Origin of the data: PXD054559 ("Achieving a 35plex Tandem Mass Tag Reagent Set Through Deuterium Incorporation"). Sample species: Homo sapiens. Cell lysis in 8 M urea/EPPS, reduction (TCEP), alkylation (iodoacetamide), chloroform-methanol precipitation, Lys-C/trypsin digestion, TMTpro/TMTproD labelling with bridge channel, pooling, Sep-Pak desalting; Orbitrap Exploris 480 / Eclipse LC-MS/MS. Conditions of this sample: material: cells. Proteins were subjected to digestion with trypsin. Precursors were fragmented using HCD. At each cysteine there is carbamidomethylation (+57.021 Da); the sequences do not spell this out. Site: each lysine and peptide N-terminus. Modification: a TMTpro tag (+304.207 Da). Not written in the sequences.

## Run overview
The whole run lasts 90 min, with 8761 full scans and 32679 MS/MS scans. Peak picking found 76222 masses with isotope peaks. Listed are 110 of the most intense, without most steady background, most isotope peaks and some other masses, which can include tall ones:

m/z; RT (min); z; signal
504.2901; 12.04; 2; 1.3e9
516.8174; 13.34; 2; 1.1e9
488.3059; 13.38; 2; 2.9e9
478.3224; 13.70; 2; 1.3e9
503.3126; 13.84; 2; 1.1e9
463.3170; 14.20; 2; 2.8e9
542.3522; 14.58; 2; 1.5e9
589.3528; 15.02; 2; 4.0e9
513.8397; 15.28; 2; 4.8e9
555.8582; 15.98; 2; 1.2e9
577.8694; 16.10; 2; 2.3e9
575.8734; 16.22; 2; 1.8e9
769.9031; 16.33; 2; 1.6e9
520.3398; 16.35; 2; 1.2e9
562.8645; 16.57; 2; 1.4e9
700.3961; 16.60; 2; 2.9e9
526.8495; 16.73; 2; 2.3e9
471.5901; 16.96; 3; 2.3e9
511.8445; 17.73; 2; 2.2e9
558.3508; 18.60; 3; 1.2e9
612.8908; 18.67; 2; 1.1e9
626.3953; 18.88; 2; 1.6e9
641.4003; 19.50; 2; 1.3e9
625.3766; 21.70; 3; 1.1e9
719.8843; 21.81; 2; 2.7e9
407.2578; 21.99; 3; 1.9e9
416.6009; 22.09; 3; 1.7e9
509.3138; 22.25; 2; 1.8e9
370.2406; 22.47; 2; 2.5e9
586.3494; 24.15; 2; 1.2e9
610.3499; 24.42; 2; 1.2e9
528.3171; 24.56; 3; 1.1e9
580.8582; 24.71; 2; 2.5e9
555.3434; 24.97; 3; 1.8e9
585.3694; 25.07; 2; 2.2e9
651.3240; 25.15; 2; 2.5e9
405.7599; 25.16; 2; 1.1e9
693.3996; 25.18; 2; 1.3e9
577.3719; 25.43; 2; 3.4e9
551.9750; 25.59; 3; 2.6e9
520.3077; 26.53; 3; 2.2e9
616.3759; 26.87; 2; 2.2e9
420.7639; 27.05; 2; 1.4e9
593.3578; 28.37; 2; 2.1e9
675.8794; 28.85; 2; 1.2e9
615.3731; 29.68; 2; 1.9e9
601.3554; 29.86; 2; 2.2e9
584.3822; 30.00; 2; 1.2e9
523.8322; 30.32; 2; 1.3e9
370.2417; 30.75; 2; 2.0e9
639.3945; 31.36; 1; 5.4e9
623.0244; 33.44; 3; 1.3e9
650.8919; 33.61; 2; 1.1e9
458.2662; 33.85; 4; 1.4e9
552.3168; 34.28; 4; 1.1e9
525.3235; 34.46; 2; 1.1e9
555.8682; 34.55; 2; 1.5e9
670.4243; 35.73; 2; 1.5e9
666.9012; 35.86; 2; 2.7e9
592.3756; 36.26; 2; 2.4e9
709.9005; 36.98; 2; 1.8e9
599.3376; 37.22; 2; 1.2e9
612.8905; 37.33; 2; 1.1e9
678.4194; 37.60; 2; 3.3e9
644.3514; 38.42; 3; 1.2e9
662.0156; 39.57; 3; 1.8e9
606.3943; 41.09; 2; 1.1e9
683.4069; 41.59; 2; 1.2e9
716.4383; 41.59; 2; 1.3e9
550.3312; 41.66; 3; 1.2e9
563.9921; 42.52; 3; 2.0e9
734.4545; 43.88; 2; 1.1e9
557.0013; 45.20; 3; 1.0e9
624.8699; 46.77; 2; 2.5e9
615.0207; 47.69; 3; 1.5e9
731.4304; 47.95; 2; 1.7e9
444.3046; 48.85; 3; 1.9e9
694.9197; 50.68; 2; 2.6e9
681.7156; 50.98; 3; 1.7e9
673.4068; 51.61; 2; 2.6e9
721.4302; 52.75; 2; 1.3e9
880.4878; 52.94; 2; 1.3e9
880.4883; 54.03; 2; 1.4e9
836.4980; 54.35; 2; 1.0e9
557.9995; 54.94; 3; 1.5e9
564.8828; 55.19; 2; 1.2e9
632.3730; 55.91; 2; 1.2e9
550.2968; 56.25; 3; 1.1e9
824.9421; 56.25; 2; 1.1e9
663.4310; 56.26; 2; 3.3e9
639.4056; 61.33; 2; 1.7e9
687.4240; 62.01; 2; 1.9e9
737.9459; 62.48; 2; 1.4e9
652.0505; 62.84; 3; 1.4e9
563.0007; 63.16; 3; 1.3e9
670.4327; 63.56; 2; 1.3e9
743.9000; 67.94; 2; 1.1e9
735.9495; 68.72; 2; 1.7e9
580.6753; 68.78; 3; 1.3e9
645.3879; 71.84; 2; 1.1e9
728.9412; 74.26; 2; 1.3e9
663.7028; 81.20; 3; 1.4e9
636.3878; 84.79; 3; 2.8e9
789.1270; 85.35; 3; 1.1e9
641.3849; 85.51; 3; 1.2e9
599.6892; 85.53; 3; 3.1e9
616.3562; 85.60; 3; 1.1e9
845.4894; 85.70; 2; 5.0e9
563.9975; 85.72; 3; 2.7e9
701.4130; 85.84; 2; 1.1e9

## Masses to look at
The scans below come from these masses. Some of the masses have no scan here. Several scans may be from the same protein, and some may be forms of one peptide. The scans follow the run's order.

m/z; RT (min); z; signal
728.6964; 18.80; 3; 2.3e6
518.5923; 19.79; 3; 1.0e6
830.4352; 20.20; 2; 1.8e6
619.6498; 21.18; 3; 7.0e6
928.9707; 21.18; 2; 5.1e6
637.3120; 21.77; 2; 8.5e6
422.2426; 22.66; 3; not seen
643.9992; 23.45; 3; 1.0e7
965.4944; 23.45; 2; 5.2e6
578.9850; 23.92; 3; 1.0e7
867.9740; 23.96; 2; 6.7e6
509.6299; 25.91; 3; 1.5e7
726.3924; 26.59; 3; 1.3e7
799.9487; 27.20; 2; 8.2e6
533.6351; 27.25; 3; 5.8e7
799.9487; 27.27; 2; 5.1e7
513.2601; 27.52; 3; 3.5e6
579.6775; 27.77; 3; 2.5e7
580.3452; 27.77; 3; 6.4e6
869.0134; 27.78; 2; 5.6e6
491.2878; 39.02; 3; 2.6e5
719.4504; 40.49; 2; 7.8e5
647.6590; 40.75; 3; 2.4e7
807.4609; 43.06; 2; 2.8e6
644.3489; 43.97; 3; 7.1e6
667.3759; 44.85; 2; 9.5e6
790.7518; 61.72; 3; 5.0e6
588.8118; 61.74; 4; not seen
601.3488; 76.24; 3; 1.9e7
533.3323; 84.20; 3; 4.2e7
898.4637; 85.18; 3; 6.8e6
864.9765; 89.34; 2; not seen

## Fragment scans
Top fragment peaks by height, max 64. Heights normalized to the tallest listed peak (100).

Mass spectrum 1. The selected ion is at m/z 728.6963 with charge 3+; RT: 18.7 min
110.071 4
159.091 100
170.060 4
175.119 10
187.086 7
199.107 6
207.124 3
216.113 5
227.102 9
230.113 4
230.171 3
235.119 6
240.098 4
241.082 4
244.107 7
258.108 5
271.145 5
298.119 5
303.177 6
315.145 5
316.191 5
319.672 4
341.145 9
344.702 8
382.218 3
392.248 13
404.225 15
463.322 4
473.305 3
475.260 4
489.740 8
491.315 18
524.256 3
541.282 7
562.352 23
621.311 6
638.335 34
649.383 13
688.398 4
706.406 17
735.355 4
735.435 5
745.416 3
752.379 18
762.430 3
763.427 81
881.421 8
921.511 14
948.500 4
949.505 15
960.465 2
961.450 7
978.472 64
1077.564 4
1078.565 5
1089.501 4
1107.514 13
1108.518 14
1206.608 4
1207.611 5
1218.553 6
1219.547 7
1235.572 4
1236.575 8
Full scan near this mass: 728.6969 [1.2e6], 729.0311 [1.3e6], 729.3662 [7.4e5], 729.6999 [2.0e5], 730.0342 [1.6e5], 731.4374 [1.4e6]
Top hit: SVASGGWQEPENPHTQR 99%
Protein: Dynactin subunit 4 (DCTN4, Q9UJW0)
Matched peaks: y1+ +R 175.12 | y2+ +Q 303.18 | y3+ +T 404.23 | y4+ +H 541.28 | y4++ 271.15 | y5+ +P 638.34 | y5++ 319.67 | y6+ +N 752.38 | y7+ +E 881.42 | y8+ +P 978.47 | y8++ 489.74 | y9+ +E 1107.51 | y10+ +Q 1235.57 | b1+ +S 392.25 | b2+ +V 491.32 | b3+ +A 562.35 | b4+ +S 649.38 | b5+ +G 706.41 | b6+ +G 763.43 | b7+ +W 949.51 | b8+ +Q 1077.56 | b9+ +E 1206.61 | y4-NH3+ 524.26 | y5-NH3+ 621.31 | y6-NH3+ 735.36 | y8-H2O+ 960.47 | y8-NH3+ 961.45 | y9-H2O+ 1089.50 | y10-NH3+ 1218.55 | b2-H2O+ 473.31 | b5-H2O+ 688.40 | b6-H2O+ 745.42 | a2+ 463.32 | a6+ 735.44 | a7+ 921.51 | internal EP-CO 199.11 | internal PH-CO 207.12 | internal GW-CO 216.11 | internal EP 227.10 | internal TQ 230.11 | internal PH 235.12 | internal QE-H2O 240.10 | internal GW 244.11 | internal QE 258.11 | internal WQ 315.15 | internal PEN 341.15 | H immonium 110.07 | W immonium 159.09 | b8+ iso1 1078.57 | y9+ iso1 1108.52 | b9+ iso1 1207.61 | y10-NH3+ iso1 1219.55

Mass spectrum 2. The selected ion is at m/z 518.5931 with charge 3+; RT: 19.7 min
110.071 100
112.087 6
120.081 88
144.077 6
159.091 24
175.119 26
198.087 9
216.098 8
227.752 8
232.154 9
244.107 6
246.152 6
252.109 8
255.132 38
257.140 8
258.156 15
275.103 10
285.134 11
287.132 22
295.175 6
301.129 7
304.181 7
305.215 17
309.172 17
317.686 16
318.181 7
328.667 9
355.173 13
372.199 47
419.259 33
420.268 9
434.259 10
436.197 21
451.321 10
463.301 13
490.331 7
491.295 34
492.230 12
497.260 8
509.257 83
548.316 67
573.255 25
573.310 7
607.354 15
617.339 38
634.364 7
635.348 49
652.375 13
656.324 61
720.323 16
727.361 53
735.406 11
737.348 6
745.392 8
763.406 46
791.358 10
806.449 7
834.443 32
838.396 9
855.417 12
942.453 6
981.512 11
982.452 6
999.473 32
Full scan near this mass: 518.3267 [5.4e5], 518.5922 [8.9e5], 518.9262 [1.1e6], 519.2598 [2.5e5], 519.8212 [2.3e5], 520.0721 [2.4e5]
Top hit: WGSQAFHNM[Oxidation]R 99%
Protein: Cytoplasmic aconitate hydratase (ACO1, P21399)
Matched peaks: y1+ +R 175.12 | y3+ +NM[Oxidation] 436.20 | y4+ +H 573.26 | y4++ 287.13 | y5+ +F 720.32 | y6+ +A 791.36 | b1+ +W 491.30 | b2+ +G 548.32 | b3+ +S 635.35 | b4+ +Q 763.41 | b5+ +A 834.44 | b6+ +F 981.51 | y2-CH4SO+ 258.16 | y3-CH4SO+ 372.20 | y4-CH4SO+ 509.26 | y4-CH4SO++ 255.13 | y5-CH4SO+ 656.32 | y6-CH4SO+ 727.36 | y7-CH4SO+ 855.42 | y8-CH4SO+ 942.45 | y9-CH4SO+ 999.47 | b3-H2O+ 617.34 | b4-H2O+ 745.39 | a1+ 463.30 | a3+ 607.35 | a4+ 735.41 | a5+ 806.45 | p-CH4SO+++ 497.26 | internal SQ-H2O 198.09 | internal SQ 216.10 | internal HN 252.11 | internal FH-CO 257.14 | internal FH 285.13 | H immonium 110.07 | R-NH3 immonium 112.09 | F immonium 120.08 | W immonium 159.09 | cleaved tag 305.22

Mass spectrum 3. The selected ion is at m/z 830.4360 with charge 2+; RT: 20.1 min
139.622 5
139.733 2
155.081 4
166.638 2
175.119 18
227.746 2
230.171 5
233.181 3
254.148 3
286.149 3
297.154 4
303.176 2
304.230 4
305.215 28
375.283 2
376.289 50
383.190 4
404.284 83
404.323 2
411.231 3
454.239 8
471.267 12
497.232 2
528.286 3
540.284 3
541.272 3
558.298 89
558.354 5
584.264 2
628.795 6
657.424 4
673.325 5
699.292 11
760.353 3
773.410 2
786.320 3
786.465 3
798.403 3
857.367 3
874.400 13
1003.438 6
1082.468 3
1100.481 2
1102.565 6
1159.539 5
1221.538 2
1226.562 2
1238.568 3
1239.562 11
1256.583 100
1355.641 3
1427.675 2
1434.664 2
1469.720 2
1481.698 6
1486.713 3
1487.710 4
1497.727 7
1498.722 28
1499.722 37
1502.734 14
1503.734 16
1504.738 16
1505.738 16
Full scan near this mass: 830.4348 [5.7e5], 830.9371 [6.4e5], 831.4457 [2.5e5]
Top hit: VPGVENSDSPAQR 99%
Protein: Protein phosphatase 1 regulatory subunit 12C (PPP1R12C, Q9BZL4)
Matched peaks: y1+ +R 175.12 | y2+ +Q 303.18 | y4+ +PA 471.27 | y5+ +S 558.30 | y6+ +D 673.33 | y7+ +S 760.35 | y8+ +N 874.40 | y9+ +E 1003.44 | y11+ +GV 1159.54 | y12+ +P 1256.58 | y12++ 628.80 | b1+ +V 404.28 | b3+ +PG 558.35 | b4+ +V 657.42 | b5+ +E 786.47 | b8+ +NSD 1102.57 | y2-NH3+ 286.15 | y4-NH3+ 454.24 | y5-H2O+ 540.28 | y5-NH3+ 541.27 | y8-NH3+ 857.37 | y12-H2O+ 1238.57 | y12-NH3+ 1239.56 | a1+ 376.29 | internal PG 155.08 | internal PGV 254.15 | internal PAQ 297.15 | internal PGVE 383.19 | internal PGVEN 497.23 | internal PGVENS 584.26 | cleaved tag 305.22

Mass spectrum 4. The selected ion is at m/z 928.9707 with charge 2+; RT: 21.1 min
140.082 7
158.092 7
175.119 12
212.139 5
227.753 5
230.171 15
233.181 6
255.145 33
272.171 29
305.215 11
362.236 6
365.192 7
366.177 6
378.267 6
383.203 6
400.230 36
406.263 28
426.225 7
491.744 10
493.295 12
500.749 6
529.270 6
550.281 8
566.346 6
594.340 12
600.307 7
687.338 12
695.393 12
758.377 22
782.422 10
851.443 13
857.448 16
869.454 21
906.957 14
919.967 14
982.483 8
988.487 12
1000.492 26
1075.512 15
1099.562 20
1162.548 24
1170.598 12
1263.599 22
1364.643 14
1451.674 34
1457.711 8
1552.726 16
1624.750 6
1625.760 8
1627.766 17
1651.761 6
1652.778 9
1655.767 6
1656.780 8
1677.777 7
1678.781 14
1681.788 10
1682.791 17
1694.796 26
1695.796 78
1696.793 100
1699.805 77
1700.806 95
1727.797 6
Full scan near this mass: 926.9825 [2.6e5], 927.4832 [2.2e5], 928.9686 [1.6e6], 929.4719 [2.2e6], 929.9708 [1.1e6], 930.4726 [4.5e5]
Top hit: TSTTSSMVASAEQPR 99%
Protein: Protein phosphatase inhibitor 2 (PPP1R2, P41236) (or a close relative)
Matched peaks: y1+ +R 175.12 | y2+ +P 272.17 | y3+ +Q 400.23 | y4+ +E 529.27 | y5+ +A 600.31 | y6+ +S 687.34 | y7+ +A 758.38 | y8+ +V 857.45 | y9+ +M 988.49 | y10+ +S 1075.51 | y11+ +S 1162.55 | y12+ +T 1263.60 | y13+ +T 1364.64 | y14+ +S 1451.67 | b1+ +T 406.26 | b2+ +S 493.30 | b3+ +T 594.34 | b4+ +T 695.39 | b5+ +S 782.42 | b6+ +S 869.45 | b7+ +M 1000.49 | b8+ +V 1099.56 | b9+ +A 1170.60 | b12+ +SAE 1457.71 | y1-NH3+ 158.09 | y2-NH3+ 255.15 | y3-NH3+ 383.20 | b6-H2O+ 851.44 | b7-H2O+ 982.48 | a1+ 378.27 | a3+ 566.35 | p-H2O++ 919.97 | cleaved tag 305.22

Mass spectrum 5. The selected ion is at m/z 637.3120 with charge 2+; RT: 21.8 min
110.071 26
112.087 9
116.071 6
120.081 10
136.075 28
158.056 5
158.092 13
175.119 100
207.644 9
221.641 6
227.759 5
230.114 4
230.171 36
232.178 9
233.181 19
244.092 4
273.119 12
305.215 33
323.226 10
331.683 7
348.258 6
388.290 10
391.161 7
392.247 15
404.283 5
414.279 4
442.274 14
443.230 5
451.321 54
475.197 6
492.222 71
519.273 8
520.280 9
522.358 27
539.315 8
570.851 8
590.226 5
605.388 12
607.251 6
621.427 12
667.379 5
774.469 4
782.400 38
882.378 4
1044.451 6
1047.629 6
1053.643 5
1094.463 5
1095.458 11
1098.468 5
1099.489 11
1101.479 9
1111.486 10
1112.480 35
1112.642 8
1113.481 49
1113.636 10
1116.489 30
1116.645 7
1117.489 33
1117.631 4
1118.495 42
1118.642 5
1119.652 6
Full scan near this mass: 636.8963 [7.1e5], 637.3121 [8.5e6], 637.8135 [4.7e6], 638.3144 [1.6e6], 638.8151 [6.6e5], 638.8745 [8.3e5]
Top hit: SFQDMADR 99%
Protein: Exocyst complex component 4 (EXOC4, Q96A65)
Matched peaks: y1+ +R 175.12 | y4+ +MAD 492.22 | y5+ +D 607.25 | y7+ +FQ 882.38 | b1+ +S 392.25 | b2+ +F 539.32 | b3+ +Q 667.38 | b4+ +D 782.40 | y1-NH3+ 158.09 | y2-NH3+ 273.12 | y4-NH3+ 475.20 | y5-NH3+ 590.23 | internal FQD 391.16 | R-NH3 immonium 112.09 | F immonium 120.08 | cleaved tag 305.22

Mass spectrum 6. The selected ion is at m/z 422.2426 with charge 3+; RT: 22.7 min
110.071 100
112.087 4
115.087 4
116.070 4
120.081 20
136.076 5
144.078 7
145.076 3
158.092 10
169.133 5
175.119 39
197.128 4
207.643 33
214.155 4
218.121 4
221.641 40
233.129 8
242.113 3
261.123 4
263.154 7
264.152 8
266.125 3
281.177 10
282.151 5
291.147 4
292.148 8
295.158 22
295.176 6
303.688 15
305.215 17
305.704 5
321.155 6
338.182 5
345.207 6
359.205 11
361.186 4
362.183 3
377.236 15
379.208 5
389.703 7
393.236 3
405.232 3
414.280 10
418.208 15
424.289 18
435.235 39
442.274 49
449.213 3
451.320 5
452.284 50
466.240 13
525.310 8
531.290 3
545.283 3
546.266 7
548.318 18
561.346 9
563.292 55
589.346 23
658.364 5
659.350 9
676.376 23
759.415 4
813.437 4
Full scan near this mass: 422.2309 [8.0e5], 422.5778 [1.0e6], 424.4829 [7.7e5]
Top hit: FHQLPYR 99%
Protein: LETM1 domain-containing protein 1 (LETMD1, Q6P1Q0)
Matched peaks: y1+ +R 175.12 | y2+ +Y 338.18 | y3+ +P 435.24 | y3++ 218.12 | y4+ +L 548.32 | y5+ +Q 676.38 | y6+ +H 813.44 | b1+ +F 452.28 | b2+ +H 589.35 | b2++ 295.18 | b3++ +Q 359.21 | y1-NH3+ 158.09 | y2-NH3+ 321.16 | y3-NH3+ 418.21 | y4-NH3+ 531.29 | y5-NH3+ 659.35 | a1+ 424.29 | a2+ 561.35 | internal PY-CO 233.13 | internal PY 261.12 | internal HQ 266.13 | internal HQL 379.21 | H immonium 110.07 | R-NH3 immonium 112.09 | F immonium 120.08 | Y immonium 136.08 | cleaved tag 305.22

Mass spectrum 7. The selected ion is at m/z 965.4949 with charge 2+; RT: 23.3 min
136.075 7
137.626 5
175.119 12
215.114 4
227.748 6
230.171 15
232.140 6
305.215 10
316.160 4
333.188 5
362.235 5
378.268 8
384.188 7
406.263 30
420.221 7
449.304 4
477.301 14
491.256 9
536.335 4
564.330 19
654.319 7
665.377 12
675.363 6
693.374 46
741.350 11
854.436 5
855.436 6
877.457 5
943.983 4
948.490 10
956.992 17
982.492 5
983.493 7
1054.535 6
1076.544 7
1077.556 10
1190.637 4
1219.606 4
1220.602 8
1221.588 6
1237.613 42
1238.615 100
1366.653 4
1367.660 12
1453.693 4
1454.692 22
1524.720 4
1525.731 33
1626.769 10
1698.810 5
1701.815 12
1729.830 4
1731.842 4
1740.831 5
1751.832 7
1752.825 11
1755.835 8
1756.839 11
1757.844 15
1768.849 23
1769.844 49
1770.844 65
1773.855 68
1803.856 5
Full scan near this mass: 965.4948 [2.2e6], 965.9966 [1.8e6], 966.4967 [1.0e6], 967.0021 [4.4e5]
Top hit: TASEPSAQLSYASTGR 99%
Protein: Exocyst complex component 4 (EXOC4, Q96A65)
Matched peaks: y1+ +R 175.12 | y2+ +G 232.14 | y3+ +T 333.19 | y4+ +S 420.22 | y5+ +A 491.26 | y6+ +Y 654.32 | y7+ +S 741.35 | y8+ +L 854.44 | y9+ +Q 982.49 | y12+ +PSA 1237.61 | y13+ +E 1366.65 | y14+ +S 1453.69 | y15+ +A 1524.72 | b1+ +T 406.26 | b2+ +A 477.30 | b3+ +S 564.33 | b4+ +E 693.37 | b6+ +PS 877.46 | b7+ +A 948.49 | b8+ +Q 1076.54 | y2-NH3+ 215.11 | y3-NH3+ 316.16 | y12-H2O+ 1219.61 | y12-NH3+ 1220.60 | b4-H2O+ 675.36 | a1+ 378.27 | a2+ 449.30 | a3+ 536.34 | a4+ 665.38 | p-NH3++ 956.99 | internal PSAQ 384.19 | Y immonium 136.08 | cleaved tag 305.22 | y8+ iso1 855.44

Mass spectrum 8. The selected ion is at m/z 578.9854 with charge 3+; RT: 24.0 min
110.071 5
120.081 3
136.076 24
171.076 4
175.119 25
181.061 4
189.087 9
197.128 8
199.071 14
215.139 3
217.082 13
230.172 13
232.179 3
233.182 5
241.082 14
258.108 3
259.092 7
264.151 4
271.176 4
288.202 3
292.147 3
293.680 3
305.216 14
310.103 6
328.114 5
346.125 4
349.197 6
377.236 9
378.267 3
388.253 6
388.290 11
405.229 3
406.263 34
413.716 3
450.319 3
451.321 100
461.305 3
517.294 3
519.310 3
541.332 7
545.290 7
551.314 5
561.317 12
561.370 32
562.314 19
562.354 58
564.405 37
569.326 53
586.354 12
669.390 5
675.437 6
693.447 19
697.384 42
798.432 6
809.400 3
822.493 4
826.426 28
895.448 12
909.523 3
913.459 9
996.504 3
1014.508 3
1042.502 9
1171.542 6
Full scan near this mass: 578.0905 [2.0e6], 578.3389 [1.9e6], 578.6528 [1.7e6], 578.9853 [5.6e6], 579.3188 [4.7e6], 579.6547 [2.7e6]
Top hit: TYQESEEIK 99%
Protein: Coiled-coil domain-containing protein 186 (CCDC186, Q7Z3E2)
Matched peaks: y1+ +K 451.32 | y2+ +I 564.41 | y3+ +E 693.45 | y4+ +E 822.49 | y5+ +S 909.52 | b1+ +T 406.26 | b2+ +Y 569.33 | b3+ +Q 697.38 | b4+ +E 826.43 | b5+ +S 913.46 | b6+ +E 1042.50 | b7+ +E 1171.54 | y3-H2O+ 675.44 | b2-H2O+ 551.31 | b4-NH3+ 809.40 | b5-H2O+ 895.45 | a1+ 378.27 | a2+ 541.33 | a3+ 669.39 | a4+ 798.43 | a6+ 1014.51 | internal ES-CO 189.09 | internal ES-H2O 199.07 | internal ES 217.08 | internal EE-H2O 241.08 | internal QE 258.11 | internal EE 259.09 | internal ESE-H2O 328.11 | internal ESE 346.13 | Y immonium 136.08 | cleaved tag 305.22

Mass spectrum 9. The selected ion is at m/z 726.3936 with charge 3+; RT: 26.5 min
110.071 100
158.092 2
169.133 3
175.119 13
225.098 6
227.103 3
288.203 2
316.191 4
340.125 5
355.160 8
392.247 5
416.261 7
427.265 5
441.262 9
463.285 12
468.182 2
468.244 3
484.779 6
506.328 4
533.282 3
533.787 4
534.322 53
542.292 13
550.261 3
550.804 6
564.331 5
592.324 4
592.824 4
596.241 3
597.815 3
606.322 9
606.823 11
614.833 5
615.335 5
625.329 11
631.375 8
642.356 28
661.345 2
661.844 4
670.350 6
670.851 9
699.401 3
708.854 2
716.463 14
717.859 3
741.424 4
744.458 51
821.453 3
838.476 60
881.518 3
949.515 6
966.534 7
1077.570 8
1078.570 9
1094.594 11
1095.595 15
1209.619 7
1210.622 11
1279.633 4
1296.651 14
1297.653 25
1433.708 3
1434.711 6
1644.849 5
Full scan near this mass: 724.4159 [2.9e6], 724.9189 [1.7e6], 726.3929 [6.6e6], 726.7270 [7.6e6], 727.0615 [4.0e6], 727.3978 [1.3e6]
Top hit: SAAPLHSDQQPVPEQLR 99%
Protein: Diacylglycerol kinase zeta (DGKZ, Q13574)
Matched peaks: y1+ +R 175.12 | y2+ +L 288.20 | y3+ +Q 416.26 | y5+ +PE 642.36 | y6+ +V 741.42 | y7+ +P 838.48 | y8+ +Q 966.53 | y9+ +Q 1094.59 | y10+ +D 1209.62 | y11+ +S 1296.65 | y12+ +H 1433.71 | b1+ +S 392.25 | b2+ +A 463.29 | b3+ +A 534.32 | b4+ +P 631.38 | b5+ +L 744.46 | b6+ +H 881.52 | b6++ 441.26 | b7++ +S 484.78 | b8++ +D 542.29 | b9++ +Q 606.32 | b10++ +Q 670.35 | y1-NH3+ 158.09 | y5-NH3+ 625.33 | y7-NH3+ 821.45 | y8-NH3+ 949.52 | y9-NH3+ 1077.57 | y11-NH3+ 1279.63 | y12-NH3++ 708.85 | b8-H2O++ 533.28 | b9-NH3++ 597.82 | b10-H2O++ 661.35 | b10-NH3++ 661.84 | a3+ 506.33 | a5+ 716.46 | internal HS 225.10 | internal PE 227.10 | internal HSD 340.13 | internal PEQ 355.16 | internal HSDQ 468.18 | internal PEQL 468.24 | internal PLHSD 550.26 | H immonium 110.07 | b9++ iso1 606.82 | b10++ iso1 670.85 | y9-NH3+ iso1 1078.57 | y9+ iso1 1095.60

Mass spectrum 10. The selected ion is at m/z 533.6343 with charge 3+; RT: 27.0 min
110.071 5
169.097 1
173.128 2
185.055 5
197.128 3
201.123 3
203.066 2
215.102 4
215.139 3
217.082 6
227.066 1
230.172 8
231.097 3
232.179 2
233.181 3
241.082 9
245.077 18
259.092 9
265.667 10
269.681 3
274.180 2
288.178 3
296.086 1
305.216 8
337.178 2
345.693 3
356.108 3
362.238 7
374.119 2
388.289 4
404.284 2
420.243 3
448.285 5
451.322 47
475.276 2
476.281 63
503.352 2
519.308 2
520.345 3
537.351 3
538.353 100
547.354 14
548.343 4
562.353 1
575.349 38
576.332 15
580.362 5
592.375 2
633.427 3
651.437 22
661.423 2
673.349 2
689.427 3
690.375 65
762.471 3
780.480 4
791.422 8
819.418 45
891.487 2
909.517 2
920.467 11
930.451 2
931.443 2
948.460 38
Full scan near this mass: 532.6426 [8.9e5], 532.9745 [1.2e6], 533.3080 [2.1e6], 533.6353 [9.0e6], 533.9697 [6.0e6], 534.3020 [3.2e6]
Top hit: GNVDEELSK 99%
Protein: Protein phosphatase inhibitor 2 (PPP1R2, P41236)
Matched peaks: y1+ +K 451.32 | y2+ +S 538.35 | y2++ 269.68 | y3+ +L 651.44 | y4+ +E 780.48 | y5+ +E 909.52 | b1+ +G 362.24 | b2+ +N 476.28 | b3+ +V 575.35 | b4+ +D 690.38 | b5+ +E 819.42 | b6+ +E 948.46 | y2-H2O+ 520.35 | y3-H2O+ 633.43 | y4-H2O+ 762.47 | b4-NH3+ 673.35 | b6-H2O+ 930.45 | b6-NH3+ 931.44 | a2+ 448.29 | a3+ 547.35 | a5+ 791.42 | a6+ 920.47 | internal LS-CO 173.13 | internal LS 201.12 | internal VD 215.10 | internal DE-CO 217.08 | internal DE-H2O 227.07 | internal EE-CO 231.10 | internal EE-H2O 241.08 | internal DE 245.08 | internal EE 259.09 | internal DEE-H2O 356.11 | internal DEE 374.12 | cleaved tag 305.22

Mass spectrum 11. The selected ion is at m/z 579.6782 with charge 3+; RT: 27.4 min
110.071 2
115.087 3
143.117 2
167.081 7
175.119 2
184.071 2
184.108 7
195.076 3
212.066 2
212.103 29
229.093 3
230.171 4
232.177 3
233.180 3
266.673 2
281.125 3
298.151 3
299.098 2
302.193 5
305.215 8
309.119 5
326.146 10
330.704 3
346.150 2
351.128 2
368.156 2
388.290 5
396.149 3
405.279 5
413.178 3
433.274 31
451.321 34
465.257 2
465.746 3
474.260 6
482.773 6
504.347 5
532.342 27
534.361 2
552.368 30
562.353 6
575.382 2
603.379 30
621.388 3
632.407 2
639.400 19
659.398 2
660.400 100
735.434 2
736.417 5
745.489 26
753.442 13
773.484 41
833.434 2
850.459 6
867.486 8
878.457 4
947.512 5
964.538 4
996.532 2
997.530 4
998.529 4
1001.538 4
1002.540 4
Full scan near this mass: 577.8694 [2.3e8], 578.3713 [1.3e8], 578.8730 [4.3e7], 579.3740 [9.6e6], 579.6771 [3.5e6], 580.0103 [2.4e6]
Top hit: QVAGLPNNSTK 99%
Protein: Rho GTPase-activating protein 12 (ARHGAP12, Q8IWW6)
Matched peaks: y1+ +K 451.32 | y2+ +T 552.37 | y3+ +S 639.40 | y4+ +N 753.44 | y5+ +N 867.49 | y6+ +P 964.54 | y6++ 482.77 | b1+ +Q 433.27 | b2+ +V 532.34 | b3+ +A 603.38 | b4+ +G 660.40 | b5+ +L 773.48 | y2-H2O+ 534.36 | y3-H2O+ 621.39 | y4-H2O+ 735.43 | y4-NH3+ 736.42 | y5-NH3+ 850.46 | y6-NH3+ 947.51 | y6-NH3++ 474.26 | a1+ 405.28 | a2+ 504.35 | a3+ 575.38 | a4+ 632.41 | a5+ 745.49 | internal PN-CO 184.11 | internal PN 212.10 | internal NN 229.09 | internal PNN 326.15 | internal PNNS 413.18 | cleaved tag 305.22

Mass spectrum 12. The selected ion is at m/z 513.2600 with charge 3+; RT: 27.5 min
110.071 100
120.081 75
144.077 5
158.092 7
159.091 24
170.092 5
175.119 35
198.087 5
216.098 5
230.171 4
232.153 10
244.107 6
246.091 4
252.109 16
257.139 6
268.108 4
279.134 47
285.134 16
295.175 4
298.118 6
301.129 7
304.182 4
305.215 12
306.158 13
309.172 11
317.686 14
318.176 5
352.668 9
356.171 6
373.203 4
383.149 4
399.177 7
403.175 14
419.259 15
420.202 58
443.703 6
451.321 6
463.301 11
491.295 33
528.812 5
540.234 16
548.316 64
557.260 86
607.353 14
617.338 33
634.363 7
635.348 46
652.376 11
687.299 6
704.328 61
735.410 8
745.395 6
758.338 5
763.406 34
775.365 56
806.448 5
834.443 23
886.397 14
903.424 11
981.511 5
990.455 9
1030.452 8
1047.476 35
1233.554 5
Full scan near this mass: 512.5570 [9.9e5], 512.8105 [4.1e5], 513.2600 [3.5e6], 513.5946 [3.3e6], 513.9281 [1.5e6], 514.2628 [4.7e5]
Compared with scan 2, the neutral mass is about 16.00 Da lighter. The peaks in common include that scan's b1+, b2+, b3+, b4+, b5+, b6+ and y1+. Moved by the same mass, divided by the ion's charge: scan 2's y3+ to 420.20, y4+ to 557.26, y4++ to 279.13, y5+ to 704.33, y6+ to 775.37.
Top hit: WGSQAFHNMR 99%
Protein: Cytoplasmic aconitate hydratase (ACO1, P21399)
Matched peaks: y1+ +R 175.12 | y2+ +M 306.16 | y3+ +N 420.20 | y4+ +H 557.26 | y4++ 279.13 | y5+ +F 704.33 | y5++ 352.67 | y6+ +A 775.37 | y7+ +Q 903.42 | y8+ +S 990.46 | y9+ +G 1047.48 | b1+ +W 491.30 | b2+ +G 548.32 | b3+ +S 635.35 | b4+ +Q 763.41 | b5+ +A 834.44 | b6+ +F 981.51 | y1-NH3+ 158.09 | y3-NH3+ 403.18 | y4-NH3+ 540.23 | y5-NH3+ 687.30 | y6-NH3+ 758.34 | y7-NH3+ 886.40 | y7-NH3++ 443.70 | y9-NH3+ 1030.45 | b3-H2O+ 617.34 | b4-H2O+ 745.40 | a1+ 463.30 | a3+ 607.35 | a4+ 735.41 | a5+ 806.45 | internal SQ-H2O 198.09 | internal SQ 216.10 | internal NM 246.09 | internal HN 252.11 | internal FH-CO 257.14 | internal FH 285.13 | internal AFH 356.17 | internal HNM 383.15 | internal FHN 399.18 | H immonium 110.07 | F immonium 120.08 | W immonium 159.09 | cleaved tag 305.22

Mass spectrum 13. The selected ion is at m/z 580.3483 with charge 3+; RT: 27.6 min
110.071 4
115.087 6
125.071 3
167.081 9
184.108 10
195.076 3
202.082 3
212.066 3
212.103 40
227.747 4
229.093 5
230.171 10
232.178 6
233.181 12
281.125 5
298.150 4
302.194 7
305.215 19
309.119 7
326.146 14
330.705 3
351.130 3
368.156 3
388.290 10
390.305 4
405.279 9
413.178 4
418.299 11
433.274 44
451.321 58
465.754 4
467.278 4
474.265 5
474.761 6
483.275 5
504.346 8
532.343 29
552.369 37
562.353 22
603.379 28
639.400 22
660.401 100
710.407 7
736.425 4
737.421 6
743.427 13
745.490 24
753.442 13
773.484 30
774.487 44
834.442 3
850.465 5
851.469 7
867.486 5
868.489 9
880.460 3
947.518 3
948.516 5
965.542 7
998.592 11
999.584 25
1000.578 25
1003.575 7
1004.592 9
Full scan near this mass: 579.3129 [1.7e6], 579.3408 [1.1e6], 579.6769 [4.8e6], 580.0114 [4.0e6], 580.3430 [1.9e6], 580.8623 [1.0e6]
Top hit: QVAGLPNNSTK as its M+2 isotope 99%
Protein: Rho GTPase-activating protein 12 (ARHGAP12, Q8IWW6)
Matched peaks: y1+ +K 451.32 | y2+ +T 552.37 | y3+ +S 639.40 | y4+ +N 753.44 | y5+ +N 867.49 | b1+ +Q 433.27 | b2+ +V 532.34 | b3+ +A 603.38 | b4+ +G 660.40 | b5+ +L 773.48 | y5-NH3+ 850.47 | y6-NH3+ 947.52 | y6-NH3++ 474.27 | a1+ 405.28 | a2+ 504.35 | a5+ 745.49 | internal PN-CO 184.11 | internal NS 202.08 | internal PN 212.10 | internal NN 229.09 | internal PNN 326.15 | internal PNNS 413.18 | cleaved tag 305.22 | b5+ iso1 774.49 | y5-NH3+ iso1 851.47 | y5+ iso1 868.49 | y6-NH3+ iso1 948.52

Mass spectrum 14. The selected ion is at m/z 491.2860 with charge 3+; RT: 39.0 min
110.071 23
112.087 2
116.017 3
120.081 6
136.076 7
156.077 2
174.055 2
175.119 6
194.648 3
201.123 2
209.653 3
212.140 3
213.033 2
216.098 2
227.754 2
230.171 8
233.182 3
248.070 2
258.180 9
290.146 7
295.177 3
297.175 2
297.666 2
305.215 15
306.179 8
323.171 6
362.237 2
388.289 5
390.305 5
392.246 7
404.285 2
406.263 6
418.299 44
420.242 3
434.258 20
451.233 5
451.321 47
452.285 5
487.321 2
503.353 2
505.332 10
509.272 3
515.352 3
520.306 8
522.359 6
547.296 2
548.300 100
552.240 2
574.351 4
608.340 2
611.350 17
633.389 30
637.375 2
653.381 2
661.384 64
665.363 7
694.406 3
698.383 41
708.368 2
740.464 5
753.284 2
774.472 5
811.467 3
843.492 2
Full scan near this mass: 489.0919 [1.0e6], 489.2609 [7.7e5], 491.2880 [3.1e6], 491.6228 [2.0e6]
Top hit: ENLLSCK 99%
Protein: Exocyst complex component 4 (EXOC4, Q96A65)
Matched peaks: y1+ +K 451.32 | y2+ +C 611.35 | y2++ 306.18 | y3+ +S 698.38 | y4+ +L 811.47 | b1+ +E 434.26 | b2+ +N 548.30 | b3+ +L 661.38 | b4+ +L 774.47 | y2-NH3++ 297.67 | b5-H2O+ 843.49 | a1+ 406.26 | a2+ 520.31 | a3+ 633.39 | internal LS 201.12 | internal SC 248.07 | cleaved tag 305.22

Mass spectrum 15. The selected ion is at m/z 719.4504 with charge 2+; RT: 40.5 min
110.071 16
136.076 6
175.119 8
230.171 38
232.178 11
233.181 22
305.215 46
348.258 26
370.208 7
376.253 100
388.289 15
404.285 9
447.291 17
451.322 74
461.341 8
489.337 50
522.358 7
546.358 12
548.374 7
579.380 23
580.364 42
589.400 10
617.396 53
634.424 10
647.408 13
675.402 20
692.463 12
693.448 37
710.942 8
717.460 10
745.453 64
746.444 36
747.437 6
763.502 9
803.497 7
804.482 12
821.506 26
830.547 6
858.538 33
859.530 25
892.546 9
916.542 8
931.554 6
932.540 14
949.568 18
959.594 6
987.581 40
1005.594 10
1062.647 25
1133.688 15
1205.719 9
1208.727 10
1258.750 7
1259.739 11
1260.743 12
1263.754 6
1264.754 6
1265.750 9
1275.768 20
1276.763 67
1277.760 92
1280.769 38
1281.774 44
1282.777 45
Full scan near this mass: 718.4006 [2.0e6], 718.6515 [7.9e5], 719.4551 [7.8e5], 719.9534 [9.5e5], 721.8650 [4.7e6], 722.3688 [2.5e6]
Top hit: ALQQLEK 65%; else ALGAQIEK 25%
Matched peaks (best match): y1+ +K 451.32 | y2+ +E 580.36 | y3+ +L 693.45 | y4+ +Q 821.51 | y5+ +Q 949.57 | y6+ +L 1062.65 | b1+ +A 376.25 | b2+ +L 489.34 | b3+ +Q 617.40 | b4+ +Q 745.45 | b5+ +L 858.54 | b6+ +E 987.58 | y4-H2O+ 803.50 | y4-NH3+ 804.48 | y5-H2O+ 931.55 | y5-NH3+ 932.54 | a1+ 348.26 | a2+ 461.34 | a3+ 589.40 | a4+ 717.46 | a5+ 830.55 | p-NH3++ 710.94 | internal LQQ 370.21 | cleaved tag 305.22

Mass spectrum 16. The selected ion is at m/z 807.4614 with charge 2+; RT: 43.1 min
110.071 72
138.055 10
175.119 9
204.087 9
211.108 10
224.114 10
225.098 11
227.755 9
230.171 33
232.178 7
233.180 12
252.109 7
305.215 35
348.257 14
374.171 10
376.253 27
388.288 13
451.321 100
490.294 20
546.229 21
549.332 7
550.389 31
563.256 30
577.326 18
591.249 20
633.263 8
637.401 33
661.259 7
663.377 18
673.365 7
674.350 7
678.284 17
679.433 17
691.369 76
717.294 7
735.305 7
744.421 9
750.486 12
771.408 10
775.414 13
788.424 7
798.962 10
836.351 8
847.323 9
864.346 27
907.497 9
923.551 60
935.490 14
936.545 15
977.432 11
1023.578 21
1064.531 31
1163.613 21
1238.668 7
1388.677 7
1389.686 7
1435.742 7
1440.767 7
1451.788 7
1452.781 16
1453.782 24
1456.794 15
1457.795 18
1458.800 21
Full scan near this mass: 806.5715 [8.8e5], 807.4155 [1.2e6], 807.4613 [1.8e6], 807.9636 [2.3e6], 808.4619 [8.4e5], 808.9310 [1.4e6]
Top hit: ANSNPFEVK 99%
Protein: Nucleolar protein 14 (NOP14, P78316)
Matched peaks: y1+ +K 451.32 | y2+ +V 550.39 | y3+ +E 679.43 | y5+ +PF 923.55 | y8+ +NSN 1238.67 | b1+ +A 376.25 | b2+ +N 490.29 | b3+ +S 577.33 | b4+ +N 691.37 | b5+ +P 788.42 | b6+ +F 935.49 | b7+ +E 1064.53 | b8+ +V 1163.61 | b4-H2O+ 673.37 | b4-NH3+ 674.35 | a1+ 348.26 | a3+ 549.33 | a4+ 663.38 | a6+ 907.50 | internal PFE 374.17 | cleaved tag 305.22

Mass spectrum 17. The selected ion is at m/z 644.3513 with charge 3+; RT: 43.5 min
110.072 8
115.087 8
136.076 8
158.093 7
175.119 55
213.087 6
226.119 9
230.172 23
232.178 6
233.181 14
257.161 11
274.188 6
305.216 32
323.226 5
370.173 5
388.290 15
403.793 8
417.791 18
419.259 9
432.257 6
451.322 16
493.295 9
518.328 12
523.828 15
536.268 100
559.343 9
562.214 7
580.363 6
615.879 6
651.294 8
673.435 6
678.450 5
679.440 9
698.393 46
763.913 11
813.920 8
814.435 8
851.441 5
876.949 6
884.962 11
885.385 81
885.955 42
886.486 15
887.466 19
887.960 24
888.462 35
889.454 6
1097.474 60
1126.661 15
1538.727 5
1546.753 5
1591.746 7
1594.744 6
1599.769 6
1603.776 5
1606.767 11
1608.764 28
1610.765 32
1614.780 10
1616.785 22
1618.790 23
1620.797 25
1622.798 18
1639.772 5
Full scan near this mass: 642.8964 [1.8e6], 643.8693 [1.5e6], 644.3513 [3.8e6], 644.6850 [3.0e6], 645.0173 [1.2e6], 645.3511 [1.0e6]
Top hit: PKPDAYDMMVR 99%
Protein: Nucleolar protein 14 (NOP14, P78316)
Matched peaks: y1+ +R 175.12 | y2+ +V 274.19 | y4+ +MM 536.27 | y5+ +D 651.29 | y9+ 1097.47 | b2++ +PK 417.79 | b4++ +PD 523.83 | b5++ +A 559.34 | b7++ +YD 698.39 | b8++ +M 763.91 | y1-NH3+ 158.09 | y2-NH3+ 257.16 | internal PD 213.09 | internal PDAYD 562.21 | Y immonium 136.08 | cleaved tag 305.22

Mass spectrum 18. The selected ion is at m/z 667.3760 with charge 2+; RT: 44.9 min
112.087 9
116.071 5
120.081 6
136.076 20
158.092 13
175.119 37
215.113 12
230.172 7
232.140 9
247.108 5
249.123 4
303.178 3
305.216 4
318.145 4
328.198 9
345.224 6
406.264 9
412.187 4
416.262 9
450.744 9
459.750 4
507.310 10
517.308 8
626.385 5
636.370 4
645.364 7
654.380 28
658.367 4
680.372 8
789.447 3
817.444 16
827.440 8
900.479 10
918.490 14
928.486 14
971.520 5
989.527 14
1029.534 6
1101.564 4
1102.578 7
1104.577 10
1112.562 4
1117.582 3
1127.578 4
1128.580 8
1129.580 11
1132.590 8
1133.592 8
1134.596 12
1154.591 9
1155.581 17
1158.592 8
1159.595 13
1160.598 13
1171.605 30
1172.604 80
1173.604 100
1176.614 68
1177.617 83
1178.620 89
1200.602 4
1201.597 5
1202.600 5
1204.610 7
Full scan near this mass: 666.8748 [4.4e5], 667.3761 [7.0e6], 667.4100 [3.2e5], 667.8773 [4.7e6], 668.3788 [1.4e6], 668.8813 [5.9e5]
Top hit: TTFYTALGR 99%
Protein: Exportin-7 (XPO7, Q9UIA9)
Matched peaks: y1+ +R 175.12 | y2+ +G 232.14 | y3+ +L 345.22 | y4+ +A 416.26 | y5+ +T 517.31 | y6+ +Y 680.37 | y7+ +F 827.44 | y8+ +T 928.49 | b1+ +T 406.26 | b2+ +T 507.31 | b3+ +F 654.38 | b4+ +Y 817.44 | b5+ +T 918.49 | b6+ +A 989.53 | y1-NH3+ 158.09 | y2-NH3+ 215.11 | y3-NH3+ 328.20 | b3-H2O+ 636.37 | b5-H2O+ 900.48 | b6-H2O+ 971.52 | a3+ 626.39 | a4+ 789.45 | p-H2O++ 658.37 | internal TFY 412.19 | R-NH3 immonium 112.09 | F immonium 120.08 | Y immonium 136.08 | cleaved tag 305.22

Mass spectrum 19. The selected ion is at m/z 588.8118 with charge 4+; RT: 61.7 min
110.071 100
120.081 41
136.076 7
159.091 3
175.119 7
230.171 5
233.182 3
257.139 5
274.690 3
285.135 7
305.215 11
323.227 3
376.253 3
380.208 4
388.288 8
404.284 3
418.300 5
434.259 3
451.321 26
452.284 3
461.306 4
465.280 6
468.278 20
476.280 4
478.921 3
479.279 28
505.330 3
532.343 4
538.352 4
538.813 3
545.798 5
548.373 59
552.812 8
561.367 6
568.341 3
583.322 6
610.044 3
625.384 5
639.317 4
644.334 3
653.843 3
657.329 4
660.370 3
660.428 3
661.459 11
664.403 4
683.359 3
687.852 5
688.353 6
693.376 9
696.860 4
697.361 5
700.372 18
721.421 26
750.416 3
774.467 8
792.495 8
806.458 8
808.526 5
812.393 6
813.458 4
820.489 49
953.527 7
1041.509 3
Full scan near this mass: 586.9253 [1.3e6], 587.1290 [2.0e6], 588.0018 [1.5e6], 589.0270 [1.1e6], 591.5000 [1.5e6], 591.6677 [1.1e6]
Top hit: ATSEIFHSQSFLAT[Dehydrated]GSNLR 55%; else ATSEIFHSQSFLATGS[Dehydrated]NLR 30%
Protein: Septin-10 (SEPTIN10, Q9P0V9)
Matched peaks (best match): y1+ +R 175.12 | y7+ 700.37 | y8+ +L 813.46 | b1+ +A 376.25 | b4+ +TSE 693.38 | b5+ +I 806.46 | b6+ +F 953.53 | b7++ +H 545.80 | b10++ +SQS 696.86 | b9-H2O++ 644.33 | b10-H2O++ 687.85 | b10-NH3++ 688.35 | H immonium 110.07 | F immonium 120.08 | cleaved tag 305.22 | b10++ iso1 697.36

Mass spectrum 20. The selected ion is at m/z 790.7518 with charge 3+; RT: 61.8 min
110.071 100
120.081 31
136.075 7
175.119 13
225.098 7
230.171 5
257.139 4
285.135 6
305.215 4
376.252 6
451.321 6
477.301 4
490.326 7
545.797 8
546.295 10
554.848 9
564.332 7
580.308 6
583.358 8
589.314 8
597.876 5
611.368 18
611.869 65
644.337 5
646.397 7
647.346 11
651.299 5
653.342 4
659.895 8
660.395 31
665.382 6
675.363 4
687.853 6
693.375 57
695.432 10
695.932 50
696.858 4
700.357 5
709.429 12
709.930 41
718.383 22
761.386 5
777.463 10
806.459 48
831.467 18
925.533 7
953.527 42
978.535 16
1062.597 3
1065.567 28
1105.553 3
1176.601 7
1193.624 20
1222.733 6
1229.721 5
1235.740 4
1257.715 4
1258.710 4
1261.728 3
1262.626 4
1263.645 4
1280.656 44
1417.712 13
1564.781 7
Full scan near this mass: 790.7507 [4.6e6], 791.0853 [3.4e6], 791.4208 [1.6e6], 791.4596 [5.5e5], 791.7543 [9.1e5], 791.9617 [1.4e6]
Top hit: ATSEIFHSQSFLATGSNLR 99%
Protein: Septin-10 (SEPTIN10, Q9P0V9)
Matched peaks: y1+ +R 175.12 | y5+ 546.30 | y6+ +T 647.35 | y7+ +A 718.38 | y8+ +L 831.47 | y9+ +F 978.54 | y10+ +S 1065.57 | y11+ +Q 1193.62 | y12+ +S 1280.66 | y13+ +H 1417.71 | y14+ +F 1564.78 | b1+ +A 376.25 | b2+ +T 477.30 | b3+ +S 564.33 | b4+ +E 693.38 | b5+ +I 806.46 | b6+ +F 953.53 | b7++ +H 545.80 | b8++ +S 589.31 | b9++ +Q 653.34 | b10++ +S 696.86 | y11-NH3+ 1176.60 | y12-NH3+ 1263.65 | y13-H2O++ 700.36 | b4-H2O+ 675.36 | b8-H2O++ 580.31 | b9-H2O++ 644.34 | b10-H2O++ 687.85 | b11-H2O++ 761.39 | a4+ 665.38 | a6+ 925.53 | internal HS 225.10 | internal FH-CO 257.14 | internal FH 285.14 | H immonium 110.07 | F immonium 120.08 | cleaved tag 305.22

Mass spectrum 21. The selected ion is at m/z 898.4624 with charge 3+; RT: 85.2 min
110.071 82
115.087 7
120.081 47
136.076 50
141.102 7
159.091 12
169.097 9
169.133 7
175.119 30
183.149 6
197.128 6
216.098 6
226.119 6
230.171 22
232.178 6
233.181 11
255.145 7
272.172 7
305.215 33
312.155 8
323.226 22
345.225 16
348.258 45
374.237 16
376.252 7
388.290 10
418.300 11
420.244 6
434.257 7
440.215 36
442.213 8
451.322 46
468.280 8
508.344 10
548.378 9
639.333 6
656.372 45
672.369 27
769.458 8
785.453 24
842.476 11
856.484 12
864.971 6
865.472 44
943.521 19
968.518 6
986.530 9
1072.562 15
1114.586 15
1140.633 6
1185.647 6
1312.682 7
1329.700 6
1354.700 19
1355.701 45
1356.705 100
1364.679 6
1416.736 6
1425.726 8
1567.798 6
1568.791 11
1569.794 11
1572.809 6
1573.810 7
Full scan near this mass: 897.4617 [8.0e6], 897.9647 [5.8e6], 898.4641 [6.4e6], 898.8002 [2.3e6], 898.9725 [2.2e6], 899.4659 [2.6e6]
Top hit: YGFLGGSQYSGSLESSIPVDVAR 99%
Protein: TBC1 domain family member 10B (TBC1D10B, Q4KMP7)
Matched peaks: y1+ +R 175.12 | y3+ +VA 345.23 | y6+ +PVD 656.37 | y7+ +I 769.46 | y8+ +S 856.48 | y9+ +S 943.52 | y10+ +E 1072.56 | y11+ +L 1185.65 | y13+ +GS 1329.70 | y14+ +S 1416.74 | b1+ +Y 468.28 | b3+ +GF 672.37 | b4+ +L 785.45 | b5+ +G 842.48 | b7+ +GS 986.53 | b8+ +Q 1114.59 | b10+ +YS 1364.68 | y13-NH3+ 1312.68 | b7-H2O+ 968.52 | internal PVD 312.16 | F immonium 120.08 | Y immonium 136.08 | cleaved tag 305.22

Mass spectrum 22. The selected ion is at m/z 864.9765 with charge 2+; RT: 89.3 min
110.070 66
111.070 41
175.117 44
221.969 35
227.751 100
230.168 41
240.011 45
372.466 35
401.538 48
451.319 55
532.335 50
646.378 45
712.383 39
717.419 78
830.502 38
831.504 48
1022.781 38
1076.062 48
Top hit: no reliable match

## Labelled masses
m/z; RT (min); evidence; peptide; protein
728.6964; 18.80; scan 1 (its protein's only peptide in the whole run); SVASGGWQEPENPHTQR; DCTN4 (rests on one peptide)
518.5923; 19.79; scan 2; WGSQAFHNM[Oxidation]R; ACO1
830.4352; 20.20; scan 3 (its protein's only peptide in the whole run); VPGVENSDSPAQR; PPP1R12C (rests on one peptide)
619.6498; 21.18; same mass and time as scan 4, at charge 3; TSTTSSMVASAEQPR; PPP1R2 (or a close relative)
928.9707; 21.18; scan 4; TSTTSSMVASAEQPR; PPP1R2 (or a close relative)
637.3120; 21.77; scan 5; SFQDMADR; EXOC4
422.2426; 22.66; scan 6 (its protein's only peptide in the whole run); FHQLPYR; LETMD1 (rests on one peptide)
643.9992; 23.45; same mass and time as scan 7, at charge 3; TASEPSAQLSYASTGR; EXOC4
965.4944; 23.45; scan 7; TASEPSAQLSYASTGR; EXOC4
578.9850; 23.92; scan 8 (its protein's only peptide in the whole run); TYQESEEIK; CCDC186 (rests on one peptide)
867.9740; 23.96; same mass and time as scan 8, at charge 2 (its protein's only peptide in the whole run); TYQESEEIK; CCDC186 (rests on one peptide)
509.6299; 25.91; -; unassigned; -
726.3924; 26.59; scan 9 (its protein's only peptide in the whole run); SAAPLHSDQQPVPEQLR; DGKZ (rests on one peptide)
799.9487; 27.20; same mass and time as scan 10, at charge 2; GNVDEELSK; PPP1R2
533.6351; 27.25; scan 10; GNVDEELSK; PPP1R2
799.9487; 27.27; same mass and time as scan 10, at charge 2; GNVDEELSK; PPP1R2
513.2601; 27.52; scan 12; WGSQAFHNMR; ACO1
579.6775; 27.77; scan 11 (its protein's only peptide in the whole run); QVAGLPNNSTK; ARHGAP12 (rests on one peptide)
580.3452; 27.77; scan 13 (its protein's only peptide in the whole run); QVAGLPNNSTK as its M+2 isotope; ARHGAP12 (rests on one peptide)
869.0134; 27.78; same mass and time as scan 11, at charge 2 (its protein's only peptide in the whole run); QVAGLPNNSTK; ARHGAP12 (rests on one peptide)
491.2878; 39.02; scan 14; ENLLSCK; EXOC4
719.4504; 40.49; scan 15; ALQQLEK (uncertain); -
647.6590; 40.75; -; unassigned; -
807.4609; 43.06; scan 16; ANSNPFEVK; NOP14
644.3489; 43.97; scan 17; PKPDAYDMMVR; NOP14
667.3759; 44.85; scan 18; TTFYTALGR; XPO7
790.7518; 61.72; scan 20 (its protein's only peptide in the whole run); ATSEIFHSQSFLATGSNLR; SEPTIN10 (rests on one peptide)
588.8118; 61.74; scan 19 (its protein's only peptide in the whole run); ATSEIFHSQSFLAT[Dehydrated]GSNLR (site uncertain); SEPTIN10 (rests on one peptide)
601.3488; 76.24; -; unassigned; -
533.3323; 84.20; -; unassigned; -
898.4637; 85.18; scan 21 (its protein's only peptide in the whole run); YGFLGGSQYSGSLESSIPVDVAR; TBC1D10B (rests on one peptide)
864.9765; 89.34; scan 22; unassigned; -

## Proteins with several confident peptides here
- Scans 4 and 10: 2 peptides of Protein phosphatase inhibitor 2 (PPP1R2, P41236). These scans cover residues 19-42 of its 205 residues. 1 of the peptides could also come from a close relative.
- Scans 5, 7 and 14: 3 peptides of Exocyst complex component 4 (EXOC4, Q96A65). These scans cover residues 95-101, 408-423 and 766-773 of its 974 residues.
- Scans 16 and 17: 2 peptides of Nucleolar protein 14 (NOP14, P78316). These scans cover residues 27-35 and 248-258 of its 857 residues.